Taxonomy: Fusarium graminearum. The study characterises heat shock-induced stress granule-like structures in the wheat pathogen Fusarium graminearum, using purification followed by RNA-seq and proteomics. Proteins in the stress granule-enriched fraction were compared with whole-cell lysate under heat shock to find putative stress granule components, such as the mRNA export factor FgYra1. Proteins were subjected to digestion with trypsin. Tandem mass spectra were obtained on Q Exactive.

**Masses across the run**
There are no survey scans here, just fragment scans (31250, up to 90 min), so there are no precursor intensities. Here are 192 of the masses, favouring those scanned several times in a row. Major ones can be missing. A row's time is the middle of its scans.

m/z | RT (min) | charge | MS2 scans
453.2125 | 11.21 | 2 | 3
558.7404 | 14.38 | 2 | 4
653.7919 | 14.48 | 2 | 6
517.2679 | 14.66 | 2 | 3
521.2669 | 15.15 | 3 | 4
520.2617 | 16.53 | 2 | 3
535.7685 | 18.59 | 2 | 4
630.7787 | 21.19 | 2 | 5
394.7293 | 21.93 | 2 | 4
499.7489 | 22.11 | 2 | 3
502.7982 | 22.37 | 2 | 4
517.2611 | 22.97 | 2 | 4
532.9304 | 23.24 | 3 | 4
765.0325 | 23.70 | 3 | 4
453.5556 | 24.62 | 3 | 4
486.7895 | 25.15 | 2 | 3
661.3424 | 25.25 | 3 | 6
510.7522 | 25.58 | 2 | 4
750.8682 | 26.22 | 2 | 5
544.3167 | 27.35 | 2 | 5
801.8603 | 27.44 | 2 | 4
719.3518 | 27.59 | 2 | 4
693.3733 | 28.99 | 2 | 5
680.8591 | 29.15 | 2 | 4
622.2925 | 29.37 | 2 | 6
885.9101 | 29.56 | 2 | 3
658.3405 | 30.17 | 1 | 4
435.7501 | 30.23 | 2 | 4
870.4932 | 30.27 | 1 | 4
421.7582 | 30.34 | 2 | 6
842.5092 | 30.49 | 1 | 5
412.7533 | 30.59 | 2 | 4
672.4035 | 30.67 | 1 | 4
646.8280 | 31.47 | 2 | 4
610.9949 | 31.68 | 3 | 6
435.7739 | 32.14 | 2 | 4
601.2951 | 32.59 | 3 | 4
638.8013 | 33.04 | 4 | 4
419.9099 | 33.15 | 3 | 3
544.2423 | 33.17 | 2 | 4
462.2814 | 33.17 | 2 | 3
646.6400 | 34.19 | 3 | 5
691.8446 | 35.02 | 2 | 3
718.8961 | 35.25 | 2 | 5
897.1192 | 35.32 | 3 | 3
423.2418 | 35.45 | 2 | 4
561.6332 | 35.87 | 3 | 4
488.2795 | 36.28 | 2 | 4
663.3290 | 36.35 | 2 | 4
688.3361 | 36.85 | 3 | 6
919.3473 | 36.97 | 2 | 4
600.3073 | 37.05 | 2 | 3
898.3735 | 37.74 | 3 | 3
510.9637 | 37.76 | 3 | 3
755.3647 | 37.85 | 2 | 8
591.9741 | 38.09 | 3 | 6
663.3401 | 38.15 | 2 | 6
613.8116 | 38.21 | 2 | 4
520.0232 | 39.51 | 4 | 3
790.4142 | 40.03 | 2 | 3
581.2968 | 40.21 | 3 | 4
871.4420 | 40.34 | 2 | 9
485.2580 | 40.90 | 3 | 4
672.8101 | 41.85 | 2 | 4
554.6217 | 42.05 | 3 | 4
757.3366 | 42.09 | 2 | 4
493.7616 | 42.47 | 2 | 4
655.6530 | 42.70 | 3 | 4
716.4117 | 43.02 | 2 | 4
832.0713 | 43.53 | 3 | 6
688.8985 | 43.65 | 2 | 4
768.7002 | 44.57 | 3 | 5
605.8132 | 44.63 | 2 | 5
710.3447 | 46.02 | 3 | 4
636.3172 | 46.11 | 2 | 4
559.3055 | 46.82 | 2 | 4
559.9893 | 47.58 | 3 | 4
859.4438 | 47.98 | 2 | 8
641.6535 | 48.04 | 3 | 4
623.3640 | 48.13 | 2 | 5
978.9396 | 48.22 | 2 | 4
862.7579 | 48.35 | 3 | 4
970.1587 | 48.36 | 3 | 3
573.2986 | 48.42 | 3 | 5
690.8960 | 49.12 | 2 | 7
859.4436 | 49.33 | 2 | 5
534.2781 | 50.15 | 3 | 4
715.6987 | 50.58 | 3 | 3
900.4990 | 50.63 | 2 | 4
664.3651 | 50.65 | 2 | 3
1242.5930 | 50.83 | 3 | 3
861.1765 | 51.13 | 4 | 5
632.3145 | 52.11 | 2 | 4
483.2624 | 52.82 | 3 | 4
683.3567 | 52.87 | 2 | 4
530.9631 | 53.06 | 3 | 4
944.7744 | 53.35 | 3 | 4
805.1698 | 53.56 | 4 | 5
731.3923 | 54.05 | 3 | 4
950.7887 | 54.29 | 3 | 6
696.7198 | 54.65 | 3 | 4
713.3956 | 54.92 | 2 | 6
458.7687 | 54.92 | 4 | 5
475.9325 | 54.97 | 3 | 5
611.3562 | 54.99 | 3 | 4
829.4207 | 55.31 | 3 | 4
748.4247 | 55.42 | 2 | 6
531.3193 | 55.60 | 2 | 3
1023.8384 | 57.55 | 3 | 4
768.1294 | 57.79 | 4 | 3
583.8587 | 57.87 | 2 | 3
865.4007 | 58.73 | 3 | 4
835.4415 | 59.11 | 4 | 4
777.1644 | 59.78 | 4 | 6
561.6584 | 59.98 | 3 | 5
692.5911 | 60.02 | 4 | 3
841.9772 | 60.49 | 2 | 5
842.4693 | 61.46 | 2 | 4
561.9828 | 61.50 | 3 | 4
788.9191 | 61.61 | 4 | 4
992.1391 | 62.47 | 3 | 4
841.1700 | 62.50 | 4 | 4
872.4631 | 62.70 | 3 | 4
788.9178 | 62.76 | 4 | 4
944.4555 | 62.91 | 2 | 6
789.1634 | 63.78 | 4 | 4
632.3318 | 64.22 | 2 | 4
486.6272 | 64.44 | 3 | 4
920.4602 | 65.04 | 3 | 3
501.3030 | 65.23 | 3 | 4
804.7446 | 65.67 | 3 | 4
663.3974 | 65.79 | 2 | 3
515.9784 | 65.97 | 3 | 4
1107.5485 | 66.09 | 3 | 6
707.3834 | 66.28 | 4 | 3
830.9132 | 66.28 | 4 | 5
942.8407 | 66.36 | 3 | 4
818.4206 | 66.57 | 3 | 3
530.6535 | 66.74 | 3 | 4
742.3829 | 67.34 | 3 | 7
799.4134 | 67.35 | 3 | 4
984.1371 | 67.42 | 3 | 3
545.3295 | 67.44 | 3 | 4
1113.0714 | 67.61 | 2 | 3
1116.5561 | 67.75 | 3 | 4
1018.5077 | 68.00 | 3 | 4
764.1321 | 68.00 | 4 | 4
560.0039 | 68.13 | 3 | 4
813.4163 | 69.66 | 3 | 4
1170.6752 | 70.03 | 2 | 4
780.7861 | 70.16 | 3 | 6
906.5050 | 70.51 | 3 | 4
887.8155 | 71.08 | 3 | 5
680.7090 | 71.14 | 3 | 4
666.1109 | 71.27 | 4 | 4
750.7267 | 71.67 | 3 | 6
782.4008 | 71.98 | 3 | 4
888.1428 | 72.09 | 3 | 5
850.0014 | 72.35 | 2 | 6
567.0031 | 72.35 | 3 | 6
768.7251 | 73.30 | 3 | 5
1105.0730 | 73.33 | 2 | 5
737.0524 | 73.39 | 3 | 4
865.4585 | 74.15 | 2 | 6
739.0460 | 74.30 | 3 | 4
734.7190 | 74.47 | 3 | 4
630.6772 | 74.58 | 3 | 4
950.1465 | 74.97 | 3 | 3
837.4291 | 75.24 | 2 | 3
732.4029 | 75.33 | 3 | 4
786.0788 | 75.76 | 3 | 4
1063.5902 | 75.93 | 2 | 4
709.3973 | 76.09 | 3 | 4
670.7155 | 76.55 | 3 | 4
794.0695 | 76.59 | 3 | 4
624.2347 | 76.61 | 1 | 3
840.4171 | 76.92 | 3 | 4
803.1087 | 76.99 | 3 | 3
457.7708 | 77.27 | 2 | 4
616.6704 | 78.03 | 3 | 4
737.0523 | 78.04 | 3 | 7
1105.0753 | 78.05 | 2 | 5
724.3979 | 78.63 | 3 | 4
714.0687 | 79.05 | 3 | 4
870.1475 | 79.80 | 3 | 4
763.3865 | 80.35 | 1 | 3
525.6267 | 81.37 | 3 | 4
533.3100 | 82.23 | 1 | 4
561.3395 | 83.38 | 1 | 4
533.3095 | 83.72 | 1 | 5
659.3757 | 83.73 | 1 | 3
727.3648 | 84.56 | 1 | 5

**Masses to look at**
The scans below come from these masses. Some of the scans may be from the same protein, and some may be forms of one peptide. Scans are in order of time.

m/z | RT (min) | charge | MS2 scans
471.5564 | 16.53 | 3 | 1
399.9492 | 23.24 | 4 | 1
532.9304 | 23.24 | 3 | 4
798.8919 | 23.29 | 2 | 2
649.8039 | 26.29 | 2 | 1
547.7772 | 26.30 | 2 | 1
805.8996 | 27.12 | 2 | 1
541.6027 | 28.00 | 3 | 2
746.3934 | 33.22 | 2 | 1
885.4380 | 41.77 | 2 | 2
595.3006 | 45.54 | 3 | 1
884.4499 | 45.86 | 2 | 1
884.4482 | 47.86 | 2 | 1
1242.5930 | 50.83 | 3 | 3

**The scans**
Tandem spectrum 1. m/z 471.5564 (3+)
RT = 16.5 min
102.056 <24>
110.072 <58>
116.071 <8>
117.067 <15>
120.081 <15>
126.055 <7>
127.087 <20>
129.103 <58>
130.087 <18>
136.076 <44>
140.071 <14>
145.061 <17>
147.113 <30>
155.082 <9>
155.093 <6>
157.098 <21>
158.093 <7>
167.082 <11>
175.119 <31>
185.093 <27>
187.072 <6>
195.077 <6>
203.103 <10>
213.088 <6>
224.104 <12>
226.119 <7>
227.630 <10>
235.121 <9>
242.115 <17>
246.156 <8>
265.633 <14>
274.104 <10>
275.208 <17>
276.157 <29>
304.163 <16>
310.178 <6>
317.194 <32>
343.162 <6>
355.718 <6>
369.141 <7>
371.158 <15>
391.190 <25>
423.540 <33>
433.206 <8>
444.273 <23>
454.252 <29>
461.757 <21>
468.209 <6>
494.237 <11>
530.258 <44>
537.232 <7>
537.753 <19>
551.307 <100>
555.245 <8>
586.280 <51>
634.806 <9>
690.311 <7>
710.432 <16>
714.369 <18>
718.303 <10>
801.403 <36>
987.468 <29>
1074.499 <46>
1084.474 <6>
Best hit: SGPPSGESYPHAAR
Confidence in the match: 0.99
From: Elongation factor 1-beta (FUG_LOCUS257877, A0A2H3FTD3, Gibberella zeae)
Fragment assignments: Imm-E 102.056, Imm-H 110.072, a2 117.067, int(GP-CO) 127.087, Imm-Y 136.076, b2 145.061, int(GP) 155.082, int(PS-CO) 157.098, y1-NH3 158.093, int(PS-H2O) 167.082, y1 175.119, int(PS) 185.093, int(GE) 187.072, b3-H2O 224.104, y4++ 227.630, int(PH) 235.121, b3 242.115, y2 246.156, int(SGE) 274.104, y5++ 276.157, y3 317.194, int(PSGE) 371.158, y11+++ 391.190, y12+++ 423.540, y4 454.252, int(PPSGE) 468.209, y9++ 494.237, y10++ 537.753, y5 551.307, int(PPSGES) 555.245, y11++ 586.280, y12++ 634.806, y6 714.369, y7 801.403, y9 987.468, y10 1074.499

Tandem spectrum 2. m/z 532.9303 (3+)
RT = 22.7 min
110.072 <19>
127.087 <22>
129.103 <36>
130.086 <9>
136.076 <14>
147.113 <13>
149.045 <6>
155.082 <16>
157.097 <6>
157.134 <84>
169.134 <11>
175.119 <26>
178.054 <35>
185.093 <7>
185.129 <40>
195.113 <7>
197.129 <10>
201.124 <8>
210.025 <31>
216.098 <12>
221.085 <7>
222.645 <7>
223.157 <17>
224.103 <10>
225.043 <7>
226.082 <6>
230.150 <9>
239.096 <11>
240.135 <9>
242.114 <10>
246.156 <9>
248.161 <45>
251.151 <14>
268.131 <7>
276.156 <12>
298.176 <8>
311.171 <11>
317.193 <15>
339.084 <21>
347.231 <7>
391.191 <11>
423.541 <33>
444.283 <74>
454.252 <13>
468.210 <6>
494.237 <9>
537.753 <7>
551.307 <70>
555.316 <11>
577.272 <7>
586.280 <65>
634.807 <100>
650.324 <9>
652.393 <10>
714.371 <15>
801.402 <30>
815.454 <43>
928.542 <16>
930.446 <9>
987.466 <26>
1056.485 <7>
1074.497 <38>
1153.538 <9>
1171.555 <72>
Relative to scan 1, this peptide measures about 184.12 Da heavier. Shared peaks include that scan's y6, y7, y9, y9++, y10, y10++, y11++ and y12++.
Best hit: ALSGPPSGESYPHAAR
Confidence in the match: 0.99
From: Elongation factor 1-beta (FUG_LOCUS257877, A0A2H3FTD3, Gibberella zeae)
Fragment assignments: Imm-H 110.072, int(GP-CO) 127.087, Imm-Y 136.076, int(GP) 155.082, int(PS-CO) 157.097, a2 157.134, y1 175.119, int(PS) 185.093, b2 185.129, int(PP) 195.113, int(LS) 201.124, int(SGP-H2O) 224.103, int(SGP) 242.114, y2 246.156, y5++ 276.156, b4-H2O 311.171, y3 317.193, y4 454.252, int(PPSGE) 468.210, y9++ 494.237, y10++ 537.753, y5 551.307, y11-H2O++ 577.272, y11++ 586.280, y12++ 634.807, y6 714.371, y7 801.402, y8 930.446, y9 987.466, y10-H2O 1056.485, y10 1074.497, y11-H2O 1153.538, y11 1171.555

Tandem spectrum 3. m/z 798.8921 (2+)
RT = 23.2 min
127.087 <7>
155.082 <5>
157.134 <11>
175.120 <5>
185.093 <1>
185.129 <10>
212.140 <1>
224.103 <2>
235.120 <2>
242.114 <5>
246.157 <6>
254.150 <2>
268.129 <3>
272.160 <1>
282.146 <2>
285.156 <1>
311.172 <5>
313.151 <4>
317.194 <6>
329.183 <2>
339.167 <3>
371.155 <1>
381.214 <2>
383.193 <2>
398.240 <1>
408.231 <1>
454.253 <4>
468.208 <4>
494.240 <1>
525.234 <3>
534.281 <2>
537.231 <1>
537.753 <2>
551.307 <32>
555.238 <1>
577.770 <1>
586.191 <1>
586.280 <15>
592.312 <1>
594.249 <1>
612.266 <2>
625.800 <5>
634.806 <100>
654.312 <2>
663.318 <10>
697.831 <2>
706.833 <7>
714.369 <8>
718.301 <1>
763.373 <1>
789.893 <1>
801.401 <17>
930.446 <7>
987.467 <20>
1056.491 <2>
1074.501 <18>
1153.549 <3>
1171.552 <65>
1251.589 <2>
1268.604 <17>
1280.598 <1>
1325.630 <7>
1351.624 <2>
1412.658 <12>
Same neutral mass as scan 2, in a different charge state. The peaks in common include that scan's y8, y9, y9++, y10, y10++, y11, y11++ and y12++.
Best hit: ALSGPPSGESYPHAAR
Confidence in the match: 0.99
From: Elongation factor 1-beta (FUG_LOCUS257877, A0A2H3FTD3, Gibberella zeae)
Fragment assignments: int(GP-CO) 127.087, int(GP) 155.082, a2 157.134, y1 175.120, int(PS) 185.093, b2 185.129, int(SGP-H2O) 224.103, int(PH) 235.120, int(SGP) 242.114, y2 246.157, b3-H2O 254.150, b3 272.160, int(PPS) 282.146, b4-H2O 311.172, y3 317.194, b4 329.183, int(SGPP) 339.167, int(PSGE) 371.155, y4 454.253, int(PPSGE) 468.208, y9++ 494.240, y5-NH3 534.281, y10++ 537.753, y5 551.307, int(PPSGES) 555.238, y11-NH3++ 577.770, y11++ 586.280, b7-H2O 592.312, y12-H2O++ 625.800, y12++ 634.806, y13-H2O++ 654.312, y13++ 663.318, y14-H2O++ 697.831, y14++ 706.833, y6 714.369, y15++ 763.373, p-H2O++ 789.893, y7 801.401, y8 930.446, y9 987.467, y10-H2O 1056.491, y10 1074.501, y11-H2O 1153.549, y11 1171.552, y12-NH3 1251.589, y12 1268.604, b13 1280.598, y13 1325.630, b14 1351.624, y14 1412.658

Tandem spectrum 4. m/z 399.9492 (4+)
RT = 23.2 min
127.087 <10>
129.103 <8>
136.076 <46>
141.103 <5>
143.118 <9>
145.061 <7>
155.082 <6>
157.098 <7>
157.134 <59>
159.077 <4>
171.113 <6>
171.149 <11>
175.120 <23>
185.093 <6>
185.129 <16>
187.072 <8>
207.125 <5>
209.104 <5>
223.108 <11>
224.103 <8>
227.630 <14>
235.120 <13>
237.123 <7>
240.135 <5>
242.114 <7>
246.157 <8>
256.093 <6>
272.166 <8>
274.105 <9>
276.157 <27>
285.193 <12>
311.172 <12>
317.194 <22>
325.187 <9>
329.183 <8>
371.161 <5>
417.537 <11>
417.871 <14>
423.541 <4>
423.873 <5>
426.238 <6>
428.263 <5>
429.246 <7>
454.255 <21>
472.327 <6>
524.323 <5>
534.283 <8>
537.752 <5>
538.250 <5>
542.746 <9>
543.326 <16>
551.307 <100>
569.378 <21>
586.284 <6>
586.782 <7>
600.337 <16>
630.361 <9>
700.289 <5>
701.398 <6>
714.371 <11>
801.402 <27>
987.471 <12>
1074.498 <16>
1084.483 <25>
Same neutral mass as scan 2, at another charge. The peaks in common include that scan's y5, y5++, y6, y7, y9, y10, y10++ and y11++.
Best hit: ALSGPPSGESYPHAAR
Confidence in the match: 0.99
From: Elongation factor 1-beta (FUG_LOCUS257877, A0A2H3FTD3, Gibberella zeae)
Fragment assignments: int(GP-CO) 127.087, Imm-Y 136.076, int(SG) 145.061, int(GP) 155.082, int(PS-CO) 157.098, a2 157.134, int(GE-CO) 159.077, y1 175.120, int(PS) 185.093, b2 185.129, int(GE) 187.072, int(PH-CO) 207.125, int(HA) 209.104, int(SGP-H2O) 224.103, y4++ 227.630, int(PH) 235.120, int(SGP) 242.114, y2 246.157, int(SGE-H2O) 256.093, int(SGE) 274.105, y5++ 276.157, b4-H2O 311.172, y3 317.194, b4 329.183, y12+++ 423.541, y12+++ isotope 423.873, b5 426.238, y4 454.255, y5-NH3 534.283, y10++ 537.752, y10++ isotope 538.250, y5 551.307, y11++ 586.284, y11++ isotope 586.782, y6 714.371, y7 801.402, y9 987.471, y10 1074.498

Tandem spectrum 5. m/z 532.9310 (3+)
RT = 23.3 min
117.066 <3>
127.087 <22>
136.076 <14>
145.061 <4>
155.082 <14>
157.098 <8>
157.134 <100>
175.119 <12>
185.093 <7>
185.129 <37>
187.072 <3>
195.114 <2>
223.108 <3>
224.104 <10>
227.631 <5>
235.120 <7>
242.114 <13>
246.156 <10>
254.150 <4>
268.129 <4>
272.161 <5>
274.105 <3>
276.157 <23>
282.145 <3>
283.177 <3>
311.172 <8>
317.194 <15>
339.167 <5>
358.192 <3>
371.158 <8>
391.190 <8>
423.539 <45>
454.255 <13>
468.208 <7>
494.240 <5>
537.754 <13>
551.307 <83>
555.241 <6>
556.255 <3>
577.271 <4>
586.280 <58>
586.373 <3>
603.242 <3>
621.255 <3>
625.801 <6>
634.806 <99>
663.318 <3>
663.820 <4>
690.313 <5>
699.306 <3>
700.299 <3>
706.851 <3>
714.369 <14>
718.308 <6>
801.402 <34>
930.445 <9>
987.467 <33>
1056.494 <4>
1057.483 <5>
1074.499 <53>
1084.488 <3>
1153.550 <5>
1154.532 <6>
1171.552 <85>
The same neutral mass as scan 3, at another charge and at about the same time. The peaks in common include scan 3's y9, y9++, y10, y10++, y11, y11++, y12++ and y13++.
Best hit: ALSGPPSGESYPHAAR
Confidence in the match: 0.99
From: Elongation factor 1-beta (FUG_LOCUS257877, A0A2H3FTD3, Gibberella zeae)
Fragment assignments: int(SG-CO) 117.066, int(GP-CO) 127.087, Imm-Y 136.076, int(SG) 145.061, int(GP) 155.082, int(PS-CO) 157.098, a2 157.134, y1 175.119, int(PS) 185.093, b2 185.129, int(GE) 187.072, int(PP) 195.114, int(SGP-H2O) 224.104, y4++ 227.631, int(PH) 235.120, int(SGP) 242.114, y2 246.156, b3-H2O 254.150, b3 272.161, int(SGE) 274.105, y5++ 276.157, int(PPS) 282.145, b4-H2O 311.172, y3 317.194, int(SGPP) 339.167, int(PSGE) 371.158, y4 454.255, int(PPSGE) 468.208, y9++ 494.240, y10++ 537.754, y5 551.307, int(PPSGES) 555.241, y11-H2O++ 577.271, y11++ 586.280, int(PSGESY) 621.255, y12-H2O++ 625.801, y12++ 634.806, y13++ 663.318, y13++ isotope 663.820, y6 714.369, y7 801.402, y8 930.445, y9 987.467, y10-H2O 1056.494, y10-NH3 1057.483, y10 1074.499, y11-H2O 1153.550, y11-NH3 1154.532, y11 1171.552

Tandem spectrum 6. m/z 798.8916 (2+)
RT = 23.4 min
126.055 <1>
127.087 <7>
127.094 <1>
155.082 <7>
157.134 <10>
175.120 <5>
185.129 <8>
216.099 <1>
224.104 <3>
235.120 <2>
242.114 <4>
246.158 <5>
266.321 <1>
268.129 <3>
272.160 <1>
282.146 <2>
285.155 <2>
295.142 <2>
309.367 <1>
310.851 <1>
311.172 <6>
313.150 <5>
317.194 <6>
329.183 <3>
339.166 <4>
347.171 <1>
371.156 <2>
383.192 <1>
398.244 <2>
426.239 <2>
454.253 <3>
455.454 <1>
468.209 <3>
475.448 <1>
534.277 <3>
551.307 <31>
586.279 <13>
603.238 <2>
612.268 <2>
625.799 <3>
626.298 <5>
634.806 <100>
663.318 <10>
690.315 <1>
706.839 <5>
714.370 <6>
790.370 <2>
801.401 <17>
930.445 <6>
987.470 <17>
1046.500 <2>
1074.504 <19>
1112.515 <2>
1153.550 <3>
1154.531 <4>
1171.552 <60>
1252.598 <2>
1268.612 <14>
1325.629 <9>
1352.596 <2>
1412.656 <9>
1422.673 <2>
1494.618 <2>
The same neutral mass as scan 2, at another charge. Shared peaks include scan 2's y6, y7, y8, y9, y10, y11, y11++ and y12++.
Best hit: ALSGPPSGESYPHAAR
Confidence in the match: 0.99
From: Elongation factor 1-beta (FUG_LOCUS257877, A0A2H3FTD3, Gibberella zeae)
Fragment assignments: int(GP-CO) 127.087, int(GP) 155.082, a2 157.134, y1 175.120, b2 185.129, int(SGP-H2O) 224.104, int(PH) 235.120, int(SGP) 242.114, y2 246.158, b3 272.160, int(PPS) 282.146, b4-H2O 311.172, y3 317.194, b4 329.183, int(SGPP) 339.166, int(PSGE) 371.156, a5 398.244, b5 426.239, y4 454.253, int(PPSGE) 468.209, y5-NH3 534.277, y5 551.307, y11++ 586.279, y12-H2O++ 625.799, y12-NH3++ 626.298, y12++ 634.806, y13++ 663.318, y14++ 706.839, y6 714.370, y7 801.401, y8 930.445, y9 987.470, y10 1074.504, y11-H2O 1153.550, y11-NH3 1154.531, y11 1171.552, y12 1268.612, y13 1325.629, y14 1412.656, b15 1422.673

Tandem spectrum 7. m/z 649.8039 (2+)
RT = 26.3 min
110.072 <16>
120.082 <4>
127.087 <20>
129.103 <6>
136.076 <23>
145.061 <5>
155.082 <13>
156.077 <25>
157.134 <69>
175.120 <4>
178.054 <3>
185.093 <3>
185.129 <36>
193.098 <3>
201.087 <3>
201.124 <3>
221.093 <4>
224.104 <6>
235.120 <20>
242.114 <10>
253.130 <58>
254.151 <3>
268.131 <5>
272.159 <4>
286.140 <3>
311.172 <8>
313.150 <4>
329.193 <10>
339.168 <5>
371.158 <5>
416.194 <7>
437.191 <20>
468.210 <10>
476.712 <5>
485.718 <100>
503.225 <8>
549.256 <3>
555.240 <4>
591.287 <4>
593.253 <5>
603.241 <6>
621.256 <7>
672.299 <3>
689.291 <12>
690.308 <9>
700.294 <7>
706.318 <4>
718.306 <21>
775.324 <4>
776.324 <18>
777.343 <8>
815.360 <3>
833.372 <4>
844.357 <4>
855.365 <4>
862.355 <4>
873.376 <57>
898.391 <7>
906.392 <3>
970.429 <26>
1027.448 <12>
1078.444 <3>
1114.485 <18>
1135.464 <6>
Against scan 4, this peptide measures about 298.17 Da lighter. Shared peaks include that scan's b2. Moved by the same mass: scan 4's y4 to 156.077 (y1 here), y5 to 253.130 (y2 here), y6 to 416.194 (y3 here), y7 to 503.225 (y4 here), y9 to 689.291 (y6 here).
Best hit: ALSGPPSGESYPH
Confidence in the match: 0.99
From: Elongation factor 1-beta (FUG_LOCUS257877, A0A2H3FTD3, Gibberella zeae)
Fragment assignments: Imm-H 110.072, int(GP-CO) 127.087, Imm-Y 136.076, int(SG) 145.061, int(GP) 155.082, y1 156.077, a2 157.134, int(PS) 185.093, b2 185.129, int(LS) 201.124, int(SGP-H2O) 224.104, y2-H2O 235.120, int(SGP) 242.114, y2 253.130, b3-H2O 254.151, b3 272.159, b4-H2O 311.172, int(SGPP) 339.168, int(PSGE) 371.158, y3 416.194, y8++ 437.191, int(PPSGE) 468.210, y9-H2O++ 476.712, y9++ 485.718, y4 503.225, int(PPSGES) 555.240, int(PSGESY) 621.256, y6 689.291, y7 776.324, y8-H2O 855.365, y8 873.376, y9 970.429, y10 1027.448, y11 1114.485

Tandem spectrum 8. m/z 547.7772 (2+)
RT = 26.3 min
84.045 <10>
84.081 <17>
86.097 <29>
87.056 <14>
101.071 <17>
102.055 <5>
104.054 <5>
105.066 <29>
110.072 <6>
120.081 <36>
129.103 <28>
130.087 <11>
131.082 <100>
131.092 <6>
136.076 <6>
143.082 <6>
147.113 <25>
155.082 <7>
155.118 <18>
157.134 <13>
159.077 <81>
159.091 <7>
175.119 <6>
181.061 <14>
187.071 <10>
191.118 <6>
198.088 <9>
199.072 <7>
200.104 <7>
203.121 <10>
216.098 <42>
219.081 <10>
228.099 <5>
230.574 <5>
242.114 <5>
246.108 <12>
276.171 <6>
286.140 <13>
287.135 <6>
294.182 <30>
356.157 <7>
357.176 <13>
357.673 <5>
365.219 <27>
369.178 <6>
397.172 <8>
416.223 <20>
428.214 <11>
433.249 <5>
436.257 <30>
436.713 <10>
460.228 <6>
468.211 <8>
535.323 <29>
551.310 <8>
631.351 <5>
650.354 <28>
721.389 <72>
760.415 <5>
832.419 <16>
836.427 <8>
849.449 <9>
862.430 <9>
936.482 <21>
Best hit: SASQADVAAFK
Confidence in the match: 0.99
From: Elongation factor 1-beta (FUG_LOCUS257877, A0A2H3FTD3, Gibberella zeae)
Fragment assignments: Imm-Q-NH3 84.045, Imm-K-NH3 84.081, Imm-Q 101.071, Imm-F 120.081, y1-H2O 129.103, y1-NH3 130.087, a2 131.082, int(AA) 143.082, y1 147.113, b2 159.077, int(AD) 187.071, int(SQ-H2O) 198.088, int(QA) 200.104, int(SQ) 216.098, b3-H2O 228.099, b3 246.108, y2-H2O 276.171, int(ADV) 286.140, int(ASQ) 287.135, y2 294.182, b4-H2O 356.157, int(ADVA) 357.176, y3 365.219, y8-H2O++ 416.223, y4 436.257, y9-NH3++ 460.228, y5 535.323, y6 650.354, y7 721.389, y8-NH3 832.419, y8 849.449, y9 936.482

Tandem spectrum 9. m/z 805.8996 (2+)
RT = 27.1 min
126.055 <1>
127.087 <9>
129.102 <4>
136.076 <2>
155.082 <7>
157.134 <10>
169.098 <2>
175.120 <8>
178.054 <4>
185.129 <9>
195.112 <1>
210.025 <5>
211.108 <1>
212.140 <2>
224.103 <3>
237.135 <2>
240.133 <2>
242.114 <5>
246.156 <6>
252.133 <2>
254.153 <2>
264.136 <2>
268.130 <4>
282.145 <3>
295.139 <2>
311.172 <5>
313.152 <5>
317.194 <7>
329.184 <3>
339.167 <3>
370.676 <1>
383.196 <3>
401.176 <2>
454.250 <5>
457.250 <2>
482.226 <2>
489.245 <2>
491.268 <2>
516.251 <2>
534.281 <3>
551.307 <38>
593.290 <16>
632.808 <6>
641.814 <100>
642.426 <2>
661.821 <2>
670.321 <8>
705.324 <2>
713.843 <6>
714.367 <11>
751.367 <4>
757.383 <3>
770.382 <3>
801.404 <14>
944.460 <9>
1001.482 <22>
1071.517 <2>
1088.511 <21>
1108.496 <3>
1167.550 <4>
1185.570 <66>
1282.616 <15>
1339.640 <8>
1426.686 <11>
Relative to scan 5, the neutral mass is about 14.01 Da heavier. Recurring here: scan 5's b2, y1, y2, y3, y4, y5, y6 and y7. Moved by the same mass, divided by the ion's charge: scan 5's y8 to 944.460, y9 to 1001.482, y10 to 1088.511, y11 to 1185.570, y11++ to 593.290.
Best hit: ALSGPPSGE[Methyl]SYPHAAR
Confidence in the match: 0.90
From: Elongation factor 1-beta (FUG_LOCUS257877, A0A2H3FTD3, Gibberella zeae)
Fragment assignments: int(GP-CO) 127.087, Imm-Y 136.076, int(GP) 155.082, a2 157.134, y1 175.120, b2 185.129, int(PP) 195.112, int(SGP-H2O) 224.103, int(SGP) 242.114, y2 246.156, int(GPP) 252.133, b3-H2O 254.153, int(PPS-H2O) 264.136, int(PPS) 282.145, b4-H2O 311.172, y3 317.194, b4 329.184, int(SGPP) 339.167, y4 454.250, int(PPSGE[Methyl]) 482.226, y5-NH3 534.281, y5 551.307, y11++ 593.290, y12-H2O++ 632.808, y12++ 641.814, y13-NH3++ 661.821, y13++ 670.321, y14-NH3++ 705.324, y14++ 713.843, y6 714.367, y15++ 770.382, y7 801.404, y8 944.460, y9 1001.482, y10 1088.511, y11-H2O 1167.550, y11 1185.570, y12 1282.616, y13 1339.640, y14 1426.686

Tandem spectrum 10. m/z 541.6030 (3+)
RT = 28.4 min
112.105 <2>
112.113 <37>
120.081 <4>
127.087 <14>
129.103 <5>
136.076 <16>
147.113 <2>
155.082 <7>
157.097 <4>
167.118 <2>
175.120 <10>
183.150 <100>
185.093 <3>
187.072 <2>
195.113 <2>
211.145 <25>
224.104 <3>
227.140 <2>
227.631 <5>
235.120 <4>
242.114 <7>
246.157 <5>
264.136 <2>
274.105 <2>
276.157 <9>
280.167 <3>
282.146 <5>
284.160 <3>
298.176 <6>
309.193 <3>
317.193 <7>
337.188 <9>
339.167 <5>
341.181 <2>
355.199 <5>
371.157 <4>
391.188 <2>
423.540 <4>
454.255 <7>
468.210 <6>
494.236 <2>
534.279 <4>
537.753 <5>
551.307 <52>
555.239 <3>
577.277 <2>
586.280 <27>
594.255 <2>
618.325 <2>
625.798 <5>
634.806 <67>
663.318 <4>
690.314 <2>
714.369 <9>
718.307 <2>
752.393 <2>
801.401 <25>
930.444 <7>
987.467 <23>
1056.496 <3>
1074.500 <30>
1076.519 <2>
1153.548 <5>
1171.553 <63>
Against scan 5, the neutral mass is about 26.02 Da heavier. Shared peaks include that scan's y9, y9++, y10, y10++, y11, y11++, y12++ and y13++. Moved by the same mass: that scan's b2 to 211.145, b3 to 298.176.
Best hit: [Delta:H(2)C(2)]-ALSGPPSGESYPHAAR
Confidence in the match: 0.90
From: Elongation factor 1-beta (FUG_LOCUS257877, A0A2H3FTD3, Gibberella zeae)
Fragment assignments: int(GP-CO) 127.087, Imm-Y 136.076, int(GP) 155.082, int(PS-CO) 157.097, int(PP-CO) 167.118, y1 175.120, a2 183.150, int(PS) 185.093, int(GE) 187.072, int(PP) 195.113, b2 211.145, int(SGP-H2O) 224.104, y4++ 227.631, int(PH) 235.120, int(SGP) 242.114, y2 246.157, int(PPS-H2O) 264.136, int(SGE) 274.105, y5++ 276.157, b3-H2O 280.167, int(PPS) 282.146, b3 298.176, y3 317.193, b4-H2O 337.188, int(SGPP) 339.167, b4 355.199, int(PSGE) 371.157, y4 454.255, int(PPSGE) 468.210, y9++ 494.236, y5-NH3 534.279, y10++ 537.753, y5 551.307, int(PPSGES) 555.239, y11-H2O++ 577.277, y11++ 586.280, b7-H2O 618.325, y12-H2O++ 625.798, y12++ 634.806, y13++ 663.318, y6 714.369, y7 801.401, y8 930.444, y9 987.467, y10-H2O 1056.496, y10 1074.500, y11-H2O 1153.548, y11 1171.553

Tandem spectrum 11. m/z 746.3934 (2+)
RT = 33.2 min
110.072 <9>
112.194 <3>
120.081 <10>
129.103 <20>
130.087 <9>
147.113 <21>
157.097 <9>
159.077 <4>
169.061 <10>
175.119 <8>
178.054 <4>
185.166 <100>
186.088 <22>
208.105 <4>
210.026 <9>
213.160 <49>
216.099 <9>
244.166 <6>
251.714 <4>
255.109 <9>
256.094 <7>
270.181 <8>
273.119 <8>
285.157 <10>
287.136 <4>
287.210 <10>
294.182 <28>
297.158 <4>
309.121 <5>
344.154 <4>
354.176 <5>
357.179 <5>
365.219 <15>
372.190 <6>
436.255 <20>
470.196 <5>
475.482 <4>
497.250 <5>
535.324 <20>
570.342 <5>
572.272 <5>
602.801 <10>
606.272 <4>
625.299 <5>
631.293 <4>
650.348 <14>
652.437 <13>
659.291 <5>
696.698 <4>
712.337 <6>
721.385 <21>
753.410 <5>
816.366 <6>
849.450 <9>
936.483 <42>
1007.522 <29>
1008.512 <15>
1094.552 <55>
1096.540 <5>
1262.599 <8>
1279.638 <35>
Compared with scan 8, the neutral mass is about 397.23 Da heavier. Shared peaks include scan 8's y2, y3, y4, y5, y6, y7, y8 and y9.
Best hit: IVGQSASQADVAAFK
Confidence in the match: 0.99
From: Elongation factor 1-beta (FUG_LOCUS257877, A0A2H3FTD3, Gibberella zeae)
Fragment assignments: Imm-F 120.081, y1-H2O 129.103, y1-NH3 130.087, y1 147.113, int(VG) 157.097, int(SA) 159.077, a2 185.166, int(GQ) 186.088, b2 213.160, int(QS) 216.099, int(GQS-H2O) 255.109, b3 270.181, int(GQS) 273.119, int(VGQ) 285.157, int(QSA) 287.136, y2 294.182, int(GQSA) 344.154, int(ADVA) 357.179, y3 365.219, int(VGQS) 372.190, y4 436.255, y5 535.324, y12-H2O++ 602.801, y6 650.348, y7 721.385, y8 849.450, y9 936.483, y10 1007.522, y11 1094.552, y13-NH3 1262.599, y13 1279.638

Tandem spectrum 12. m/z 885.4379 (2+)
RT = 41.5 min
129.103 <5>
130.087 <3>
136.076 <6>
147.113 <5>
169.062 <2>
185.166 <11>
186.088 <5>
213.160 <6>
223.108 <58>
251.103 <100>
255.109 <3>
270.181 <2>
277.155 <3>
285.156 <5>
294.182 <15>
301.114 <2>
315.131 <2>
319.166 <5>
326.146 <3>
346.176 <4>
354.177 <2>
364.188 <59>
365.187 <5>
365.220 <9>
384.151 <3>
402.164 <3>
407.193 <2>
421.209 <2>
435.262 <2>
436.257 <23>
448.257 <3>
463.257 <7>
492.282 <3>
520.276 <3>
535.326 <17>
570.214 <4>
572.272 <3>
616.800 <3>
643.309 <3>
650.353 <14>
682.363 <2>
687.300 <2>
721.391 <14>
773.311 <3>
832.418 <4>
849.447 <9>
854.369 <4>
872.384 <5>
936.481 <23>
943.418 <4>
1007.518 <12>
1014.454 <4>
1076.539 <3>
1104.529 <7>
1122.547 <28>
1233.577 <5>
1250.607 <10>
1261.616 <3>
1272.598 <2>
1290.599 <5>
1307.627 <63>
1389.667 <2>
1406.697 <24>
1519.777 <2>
Against scan 11, the neutral mass is about 278.09 Da heavier. Shared peaks include scan 11's y3, y4, y5, y6, y7, y8, y9 and y10.
Best hit: SYIVGQS[Formyl]ASQADVAAFK
Confidence in the match: 0.90
From: Elongation factor 1-beta (FUG_LOCUS257877, A0A2H3FTD3, Gibberella zeae)
Fragment assignments: y1-H2O 129.103, y1-NH3 130.087, Imm-Y 136.076, y1 147.113, int(IV-CO) 185.166, int(GQ) 186.088, int(IV) 213.160, a2 223.108, b2 251.103, int(IVG) 270.181, y2-NH3 277.155, int(VGQ) 285.156, y2 294.182, int(GQS[Formyl]) 301.114, int(QS[Formyl]A) 315.131, b3-H2O 346.176, b3 364.188, y3 365.220, int(QS[Formyl]AS) 402.164, a4 435.262, y4 436.257, b4 463.257, a5 492.282, b5 520.276, y5 535.326, y12-H2O++ 616.800, y6 650.353, y7 721.391, y8-NH3 832.418, y8 849.447, y9 936.481, y10 1007.518, y11-H2O 1104.529, y11 1122.547, y12-NH3 1233.577, y12 1250.607, y13-NH3 1290.599, y13 1307.627, y14-NH3 1389.667, y14 1406.697, y15 1519.777

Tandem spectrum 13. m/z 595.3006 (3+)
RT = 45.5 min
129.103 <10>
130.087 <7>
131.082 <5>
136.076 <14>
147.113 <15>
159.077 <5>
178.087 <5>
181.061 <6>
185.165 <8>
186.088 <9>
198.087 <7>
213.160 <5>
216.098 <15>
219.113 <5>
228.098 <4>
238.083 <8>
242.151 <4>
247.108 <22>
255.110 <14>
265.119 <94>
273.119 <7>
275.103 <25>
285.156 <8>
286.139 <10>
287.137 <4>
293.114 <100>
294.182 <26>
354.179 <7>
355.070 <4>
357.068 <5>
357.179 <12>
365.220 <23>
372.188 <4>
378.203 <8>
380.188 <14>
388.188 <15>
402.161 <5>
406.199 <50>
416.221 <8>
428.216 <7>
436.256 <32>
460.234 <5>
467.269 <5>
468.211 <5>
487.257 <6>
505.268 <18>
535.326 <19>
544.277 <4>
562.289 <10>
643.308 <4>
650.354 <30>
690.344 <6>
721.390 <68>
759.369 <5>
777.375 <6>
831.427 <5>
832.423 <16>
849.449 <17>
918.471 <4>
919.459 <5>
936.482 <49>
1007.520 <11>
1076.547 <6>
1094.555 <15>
Compared with scan 12, the neutral mass is about 14.02 Da heavier. The peaks in common include scan 12's y3, y4, y5, y6, y7, y8, y9 and y10.
Best hit: [Acetyl]-SYIVGQSASQADVAAFK
Confidence in the match: 0.85
Other possibilities: another sequence or form (prob. 0.15)
From: Elongation factor 1-beta (FUG_LOCUS257877, A0A2H3FTD3, Gibberella zeae)
Fragment assignments: y1-H2O 129.103, y1-NH3 130.087, int(SA-CO) 131.082, Imm-Y 136.076, y1 147.113, int(SA) 159.077, int(IV-CO) 185.165, int(GQ) 186.088, int(QS-H2O) 198.087, int(IV) 213.160, int(QS) 216.098, int(AF) 219.113, int(VAA) 242.151, int(GQS-H2O) 255.110, a2 265.119, int(GQS) 273.119, b2-H2O 275.103, int(VGQ) 285.156, int(ADV) 286.139, int(QSA) 287.137, b2 293.114, y2 294.182, int(ADVA) 357.179, y3 365.220, int(VGQS) 372.188, a3 378.203, b3-H2O 388.188, int(SQAD) 402.161, b3 406.199, y8-H2O++ 416.221, y4 436.256, y9-NH3++ 460.234, b4-H2O 487.257, b4 505.268, y5 535.326, b5-H2O 544.277, b5 562.289, y6 650.354, b6 690.344, y7 721.390, b7-H2O 759.369, b7 777.375, y8-NH3 832.423, y8 849.449, y9-H2O 918.471, y9-NH3 919.459, y9 936.482, y10 1007.520, y11-H2O 1076.547, y11 1094.555

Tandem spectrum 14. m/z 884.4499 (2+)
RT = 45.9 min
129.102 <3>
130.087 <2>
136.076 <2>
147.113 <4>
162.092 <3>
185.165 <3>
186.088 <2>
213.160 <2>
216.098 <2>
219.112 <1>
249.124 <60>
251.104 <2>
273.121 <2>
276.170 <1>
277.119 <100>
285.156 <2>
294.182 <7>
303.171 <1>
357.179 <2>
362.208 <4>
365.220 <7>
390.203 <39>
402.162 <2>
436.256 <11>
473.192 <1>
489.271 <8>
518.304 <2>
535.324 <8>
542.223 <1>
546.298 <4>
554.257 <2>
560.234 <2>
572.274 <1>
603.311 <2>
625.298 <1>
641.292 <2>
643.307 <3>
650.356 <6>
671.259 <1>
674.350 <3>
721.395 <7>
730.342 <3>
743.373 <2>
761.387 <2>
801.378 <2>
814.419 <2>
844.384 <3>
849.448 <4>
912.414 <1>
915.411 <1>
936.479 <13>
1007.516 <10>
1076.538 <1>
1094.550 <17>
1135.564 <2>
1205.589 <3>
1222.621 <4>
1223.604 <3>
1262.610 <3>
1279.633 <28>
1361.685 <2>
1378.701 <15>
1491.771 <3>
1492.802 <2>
Against scan 12, the neutral mass is about 1.98 Da lighter. Shared peaks include scan 12's y3, y4, y5, y6, y7, y8, y9 and y10.
Best hit: [Delta:H(2)C(2)]-SYIVGQSASQADVAAFK
Confidence in the match: 0.85
Other possibilities: another sequence or form (prob. 0.15)
From: Elongation factor 1-beta (FUG_LOCUS257877, A0A2H3FTD3, Gibberella zeae)
Fragment assignments: y1-H2O 129.102, y1-NH3 130.087, Imm-Y 136.076, y1 147.113, int(IV-CO) 185.165, int(GQ) 186.088, int(IV) 213.160, int(QS) 216.098, int(AF) 219.112, a2 249.124, int(GQS) 273.121, y2-H2O 276.170, b2 277.119, int(VGQ) 285.156, y2 294.182, int(ADVA) 357.179, a3 362.208, y3 365.220, b3 390.203, int(SQAD) 402.162, y4 436.256, b4 489.271, y5-NH3 518.304, y5 535.324, b5 546.298, y6 650.356, b6 674.350, y7 721.395, b7-H2O 743.373, b7 761.387, b8-H2O 814.419, y8 849.448, y9 936.479, y10 1007.516, y11-H2O 1076.538, y11 1094.550, y12-NH3 1205.589, y12 1222.621, y13-NH3 1262.610, y13 1279.633, y14-NH3 1361.685, y14 1378.701, y15 1491.771

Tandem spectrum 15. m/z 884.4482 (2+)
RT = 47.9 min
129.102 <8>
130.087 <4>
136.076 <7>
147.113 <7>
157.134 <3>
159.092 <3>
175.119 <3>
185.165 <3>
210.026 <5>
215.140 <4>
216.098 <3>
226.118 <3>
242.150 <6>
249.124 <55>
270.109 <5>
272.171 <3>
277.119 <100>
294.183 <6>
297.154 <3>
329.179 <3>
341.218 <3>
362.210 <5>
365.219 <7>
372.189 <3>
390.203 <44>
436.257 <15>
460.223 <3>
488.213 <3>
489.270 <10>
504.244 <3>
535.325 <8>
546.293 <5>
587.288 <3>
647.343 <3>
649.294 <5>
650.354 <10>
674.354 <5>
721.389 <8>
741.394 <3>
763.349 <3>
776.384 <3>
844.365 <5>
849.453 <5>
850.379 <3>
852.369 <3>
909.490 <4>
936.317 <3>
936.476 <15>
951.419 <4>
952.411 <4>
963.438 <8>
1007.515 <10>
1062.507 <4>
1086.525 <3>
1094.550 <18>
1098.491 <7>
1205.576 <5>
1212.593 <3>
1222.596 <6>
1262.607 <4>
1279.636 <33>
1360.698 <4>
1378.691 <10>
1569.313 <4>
The same precursor as scan 14, but 2 min later. The peaks in common include scan 14's y7, y8, y9, y10, y11, y12, y13 and y14.
Best hit: [Delta:H(2)C(2)]-SYIVGQSASQADVAAFK
Confidence in the match: 0.85
Other possibilities: another sequence or form (prob. 0.15)
From: Elongation factor 1-beta (FUG_LOCUS257877, A0A2H3FTD3, Gibberella zeae)
Fragment assignments: y1-H2O 129.102, y1-NH3 130.087, Imm-Y 136.076, y1 147.113, int(QS) 216.098, int(VAA) 242.150, a2 249.124, b2 277.119, y2 294.183, a3 362.210, y3 365.219, b3-H2O 372.189, b3 390.203, y4 436.257, y9-NH3++ 460.223, b4 489.270, y5 535.325, b5 546.293, y6 650.354, b6 674.354, y7 721.389, y8 849.453, y9 936.476, y10 1007.515, y11 1094.550, y12-NH3 1205.576, y12 1222.596, y13-NH3 1262.607, y13 1279.636, y14-H2O 1360.698, y14 1378.691

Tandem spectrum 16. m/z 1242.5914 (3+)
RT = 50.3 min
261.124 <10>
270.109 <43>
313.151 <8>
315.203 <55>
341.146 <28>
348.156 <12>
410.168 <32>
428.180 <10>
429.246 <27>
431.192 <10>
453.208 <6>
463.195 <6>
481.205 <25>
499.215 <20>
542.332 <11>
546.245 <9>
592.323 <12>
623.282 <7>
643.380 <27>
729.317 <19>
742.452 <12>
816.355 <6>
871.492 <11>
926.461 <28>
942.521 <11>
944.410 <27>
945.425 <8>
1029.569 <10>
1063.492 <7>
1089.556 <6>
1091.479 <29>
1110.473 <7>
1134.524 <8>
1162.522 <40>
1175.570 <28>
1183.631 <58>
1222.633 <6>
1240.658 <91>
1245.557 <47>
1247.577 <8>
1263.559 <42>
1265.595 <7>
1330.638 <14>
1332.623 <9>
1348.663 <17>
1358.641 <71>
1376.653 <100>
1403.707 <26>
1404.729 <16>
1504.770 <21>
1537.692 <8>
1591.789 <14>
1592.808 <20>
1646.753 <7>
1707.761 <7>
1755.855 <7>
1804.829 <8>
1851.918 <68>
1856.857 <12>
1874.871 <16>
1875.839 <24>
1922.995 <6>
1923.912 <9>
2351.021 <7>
Best hit: HIAS[Formyl]YESQFATLPGDASAPYSTYGPGSAEVTLNPAK
Confidence in the match: 0.80
Other possibilities: another sequence or form (prob. 0.20)
From: Elongation factor 1-beta (FUG_LOCUS257877, A0A2H3FTD3, Gibberella zeae), if the peptide is right
Fragment assignments: int(PY) 261.124, int(PGD) 270.109, int(PGSA) 313.151, y3 315.203, int(PGDA) 341.146, int(PYS) 348.156, int(PGDAS) 428.180, y4 429.246, int(PGDASA) 499.215, y5 542.332, b9++ 546.245, y12++ 592.323, b11-H2O++ 623.282, y6 643.380, b6 729.317, y7 742.452, b7 816.355, y8 871.492, y18++ 926.461, y9 942.521, b8 944.410, y10 1029.569, a9 1063.492, b9 1091.479, a10 1134.524, b10 1162.522, y24++ 1175.570, y12 1183.631, y13-H2O 1222.633, y13 1240.658, b11-H2O 1245.557, b11 1263.559, a12 1348.663, b12-H2O 1358.641, b12 1376.653, y14 1403.707, y15 1504.770, y16 1591.789, y18 1851.918, b18-H2O 1856.857, b18 1874.871

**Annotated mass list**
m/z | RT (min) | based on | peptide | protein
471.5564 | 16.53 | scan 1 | SGPPSGESYPHAAR | Elongation factor 1-beta (A0A2H3FTD3)
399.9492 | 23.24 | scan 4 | ALSGPPSGESYPHAAR | Elongation factor 1-beta (A0A2H3FTD3)
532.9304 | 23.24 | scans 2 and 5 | ALSGPPSGESYPHAAR | Elongation factor 1-beta (A0A2H3FTD3)
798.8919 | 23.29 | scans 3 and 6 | ALSGPPSGESYPHAAR | Elongation factor 1-beta (A0A2H3FTD3)
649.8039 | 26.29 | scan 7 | ALSGPPSGESYPH | Elongation factor 1-beta (A0A2H3FTD3)
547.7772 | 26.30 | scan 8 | SASQADVAAFK | Elongation factor 1-beta (A0A2H3FTD3)
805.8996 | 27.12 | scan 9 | ALSGPPSGE[Methyl]SYPHAAR | Elongation factor 1-beta (A0A2H3FTD3)
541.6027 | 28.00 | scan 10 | [Delta:H(2)C(2)]-ALSGPPSGESYPHAAR | Elongation factor 1-beta (A0A2H3FTD3)
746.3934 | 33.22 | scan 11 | IVGQSASQADVAAFK | Elongation factor 1-beta (A0A2H3FTD3)
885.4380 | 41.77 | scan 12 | SYIVGQS[Formyl]ASQADVAAFK | Elongation factor 1-beta (A0A2H3FTD3)
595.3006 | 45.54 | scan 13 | [Acetyl]-SYIVGQSASQADVAAFK | Elongation factor 1-beta (A0A2H3FTD3)
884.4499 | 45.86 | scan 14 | [Delta:H(2)C(2)]-SYIVGQSASQADVAAFK | Elongation factor 1-beta (A0A2H3FTD3)
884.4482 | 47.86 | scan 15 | [Delta:H(2)C(2)]-SYIVGQSASQADVAAFK | Elongation factor 1-beta (A0A2H3FTD3)
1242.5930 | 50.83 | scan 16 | HIAS[Formyl]YESQFATLPGDASAPYSTYGPGSAEVTLNPAK (uncertain) | Elongation factor 1-beta (A0A2H3FTD3), if the peptide is right

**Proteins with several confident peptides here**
- Scans 1, 2, 3, 4, 5, 6, 7, 8, 9, 10, 11, 12, 13, 14 and 15: 6 peptides of Elongation factor 1-beta (FUG_LOCUS257877, A0A2H3FTD3, Gibberella zeae). These scans cover residues 23-55 of its 234 residues. Scan 16 may belong here too.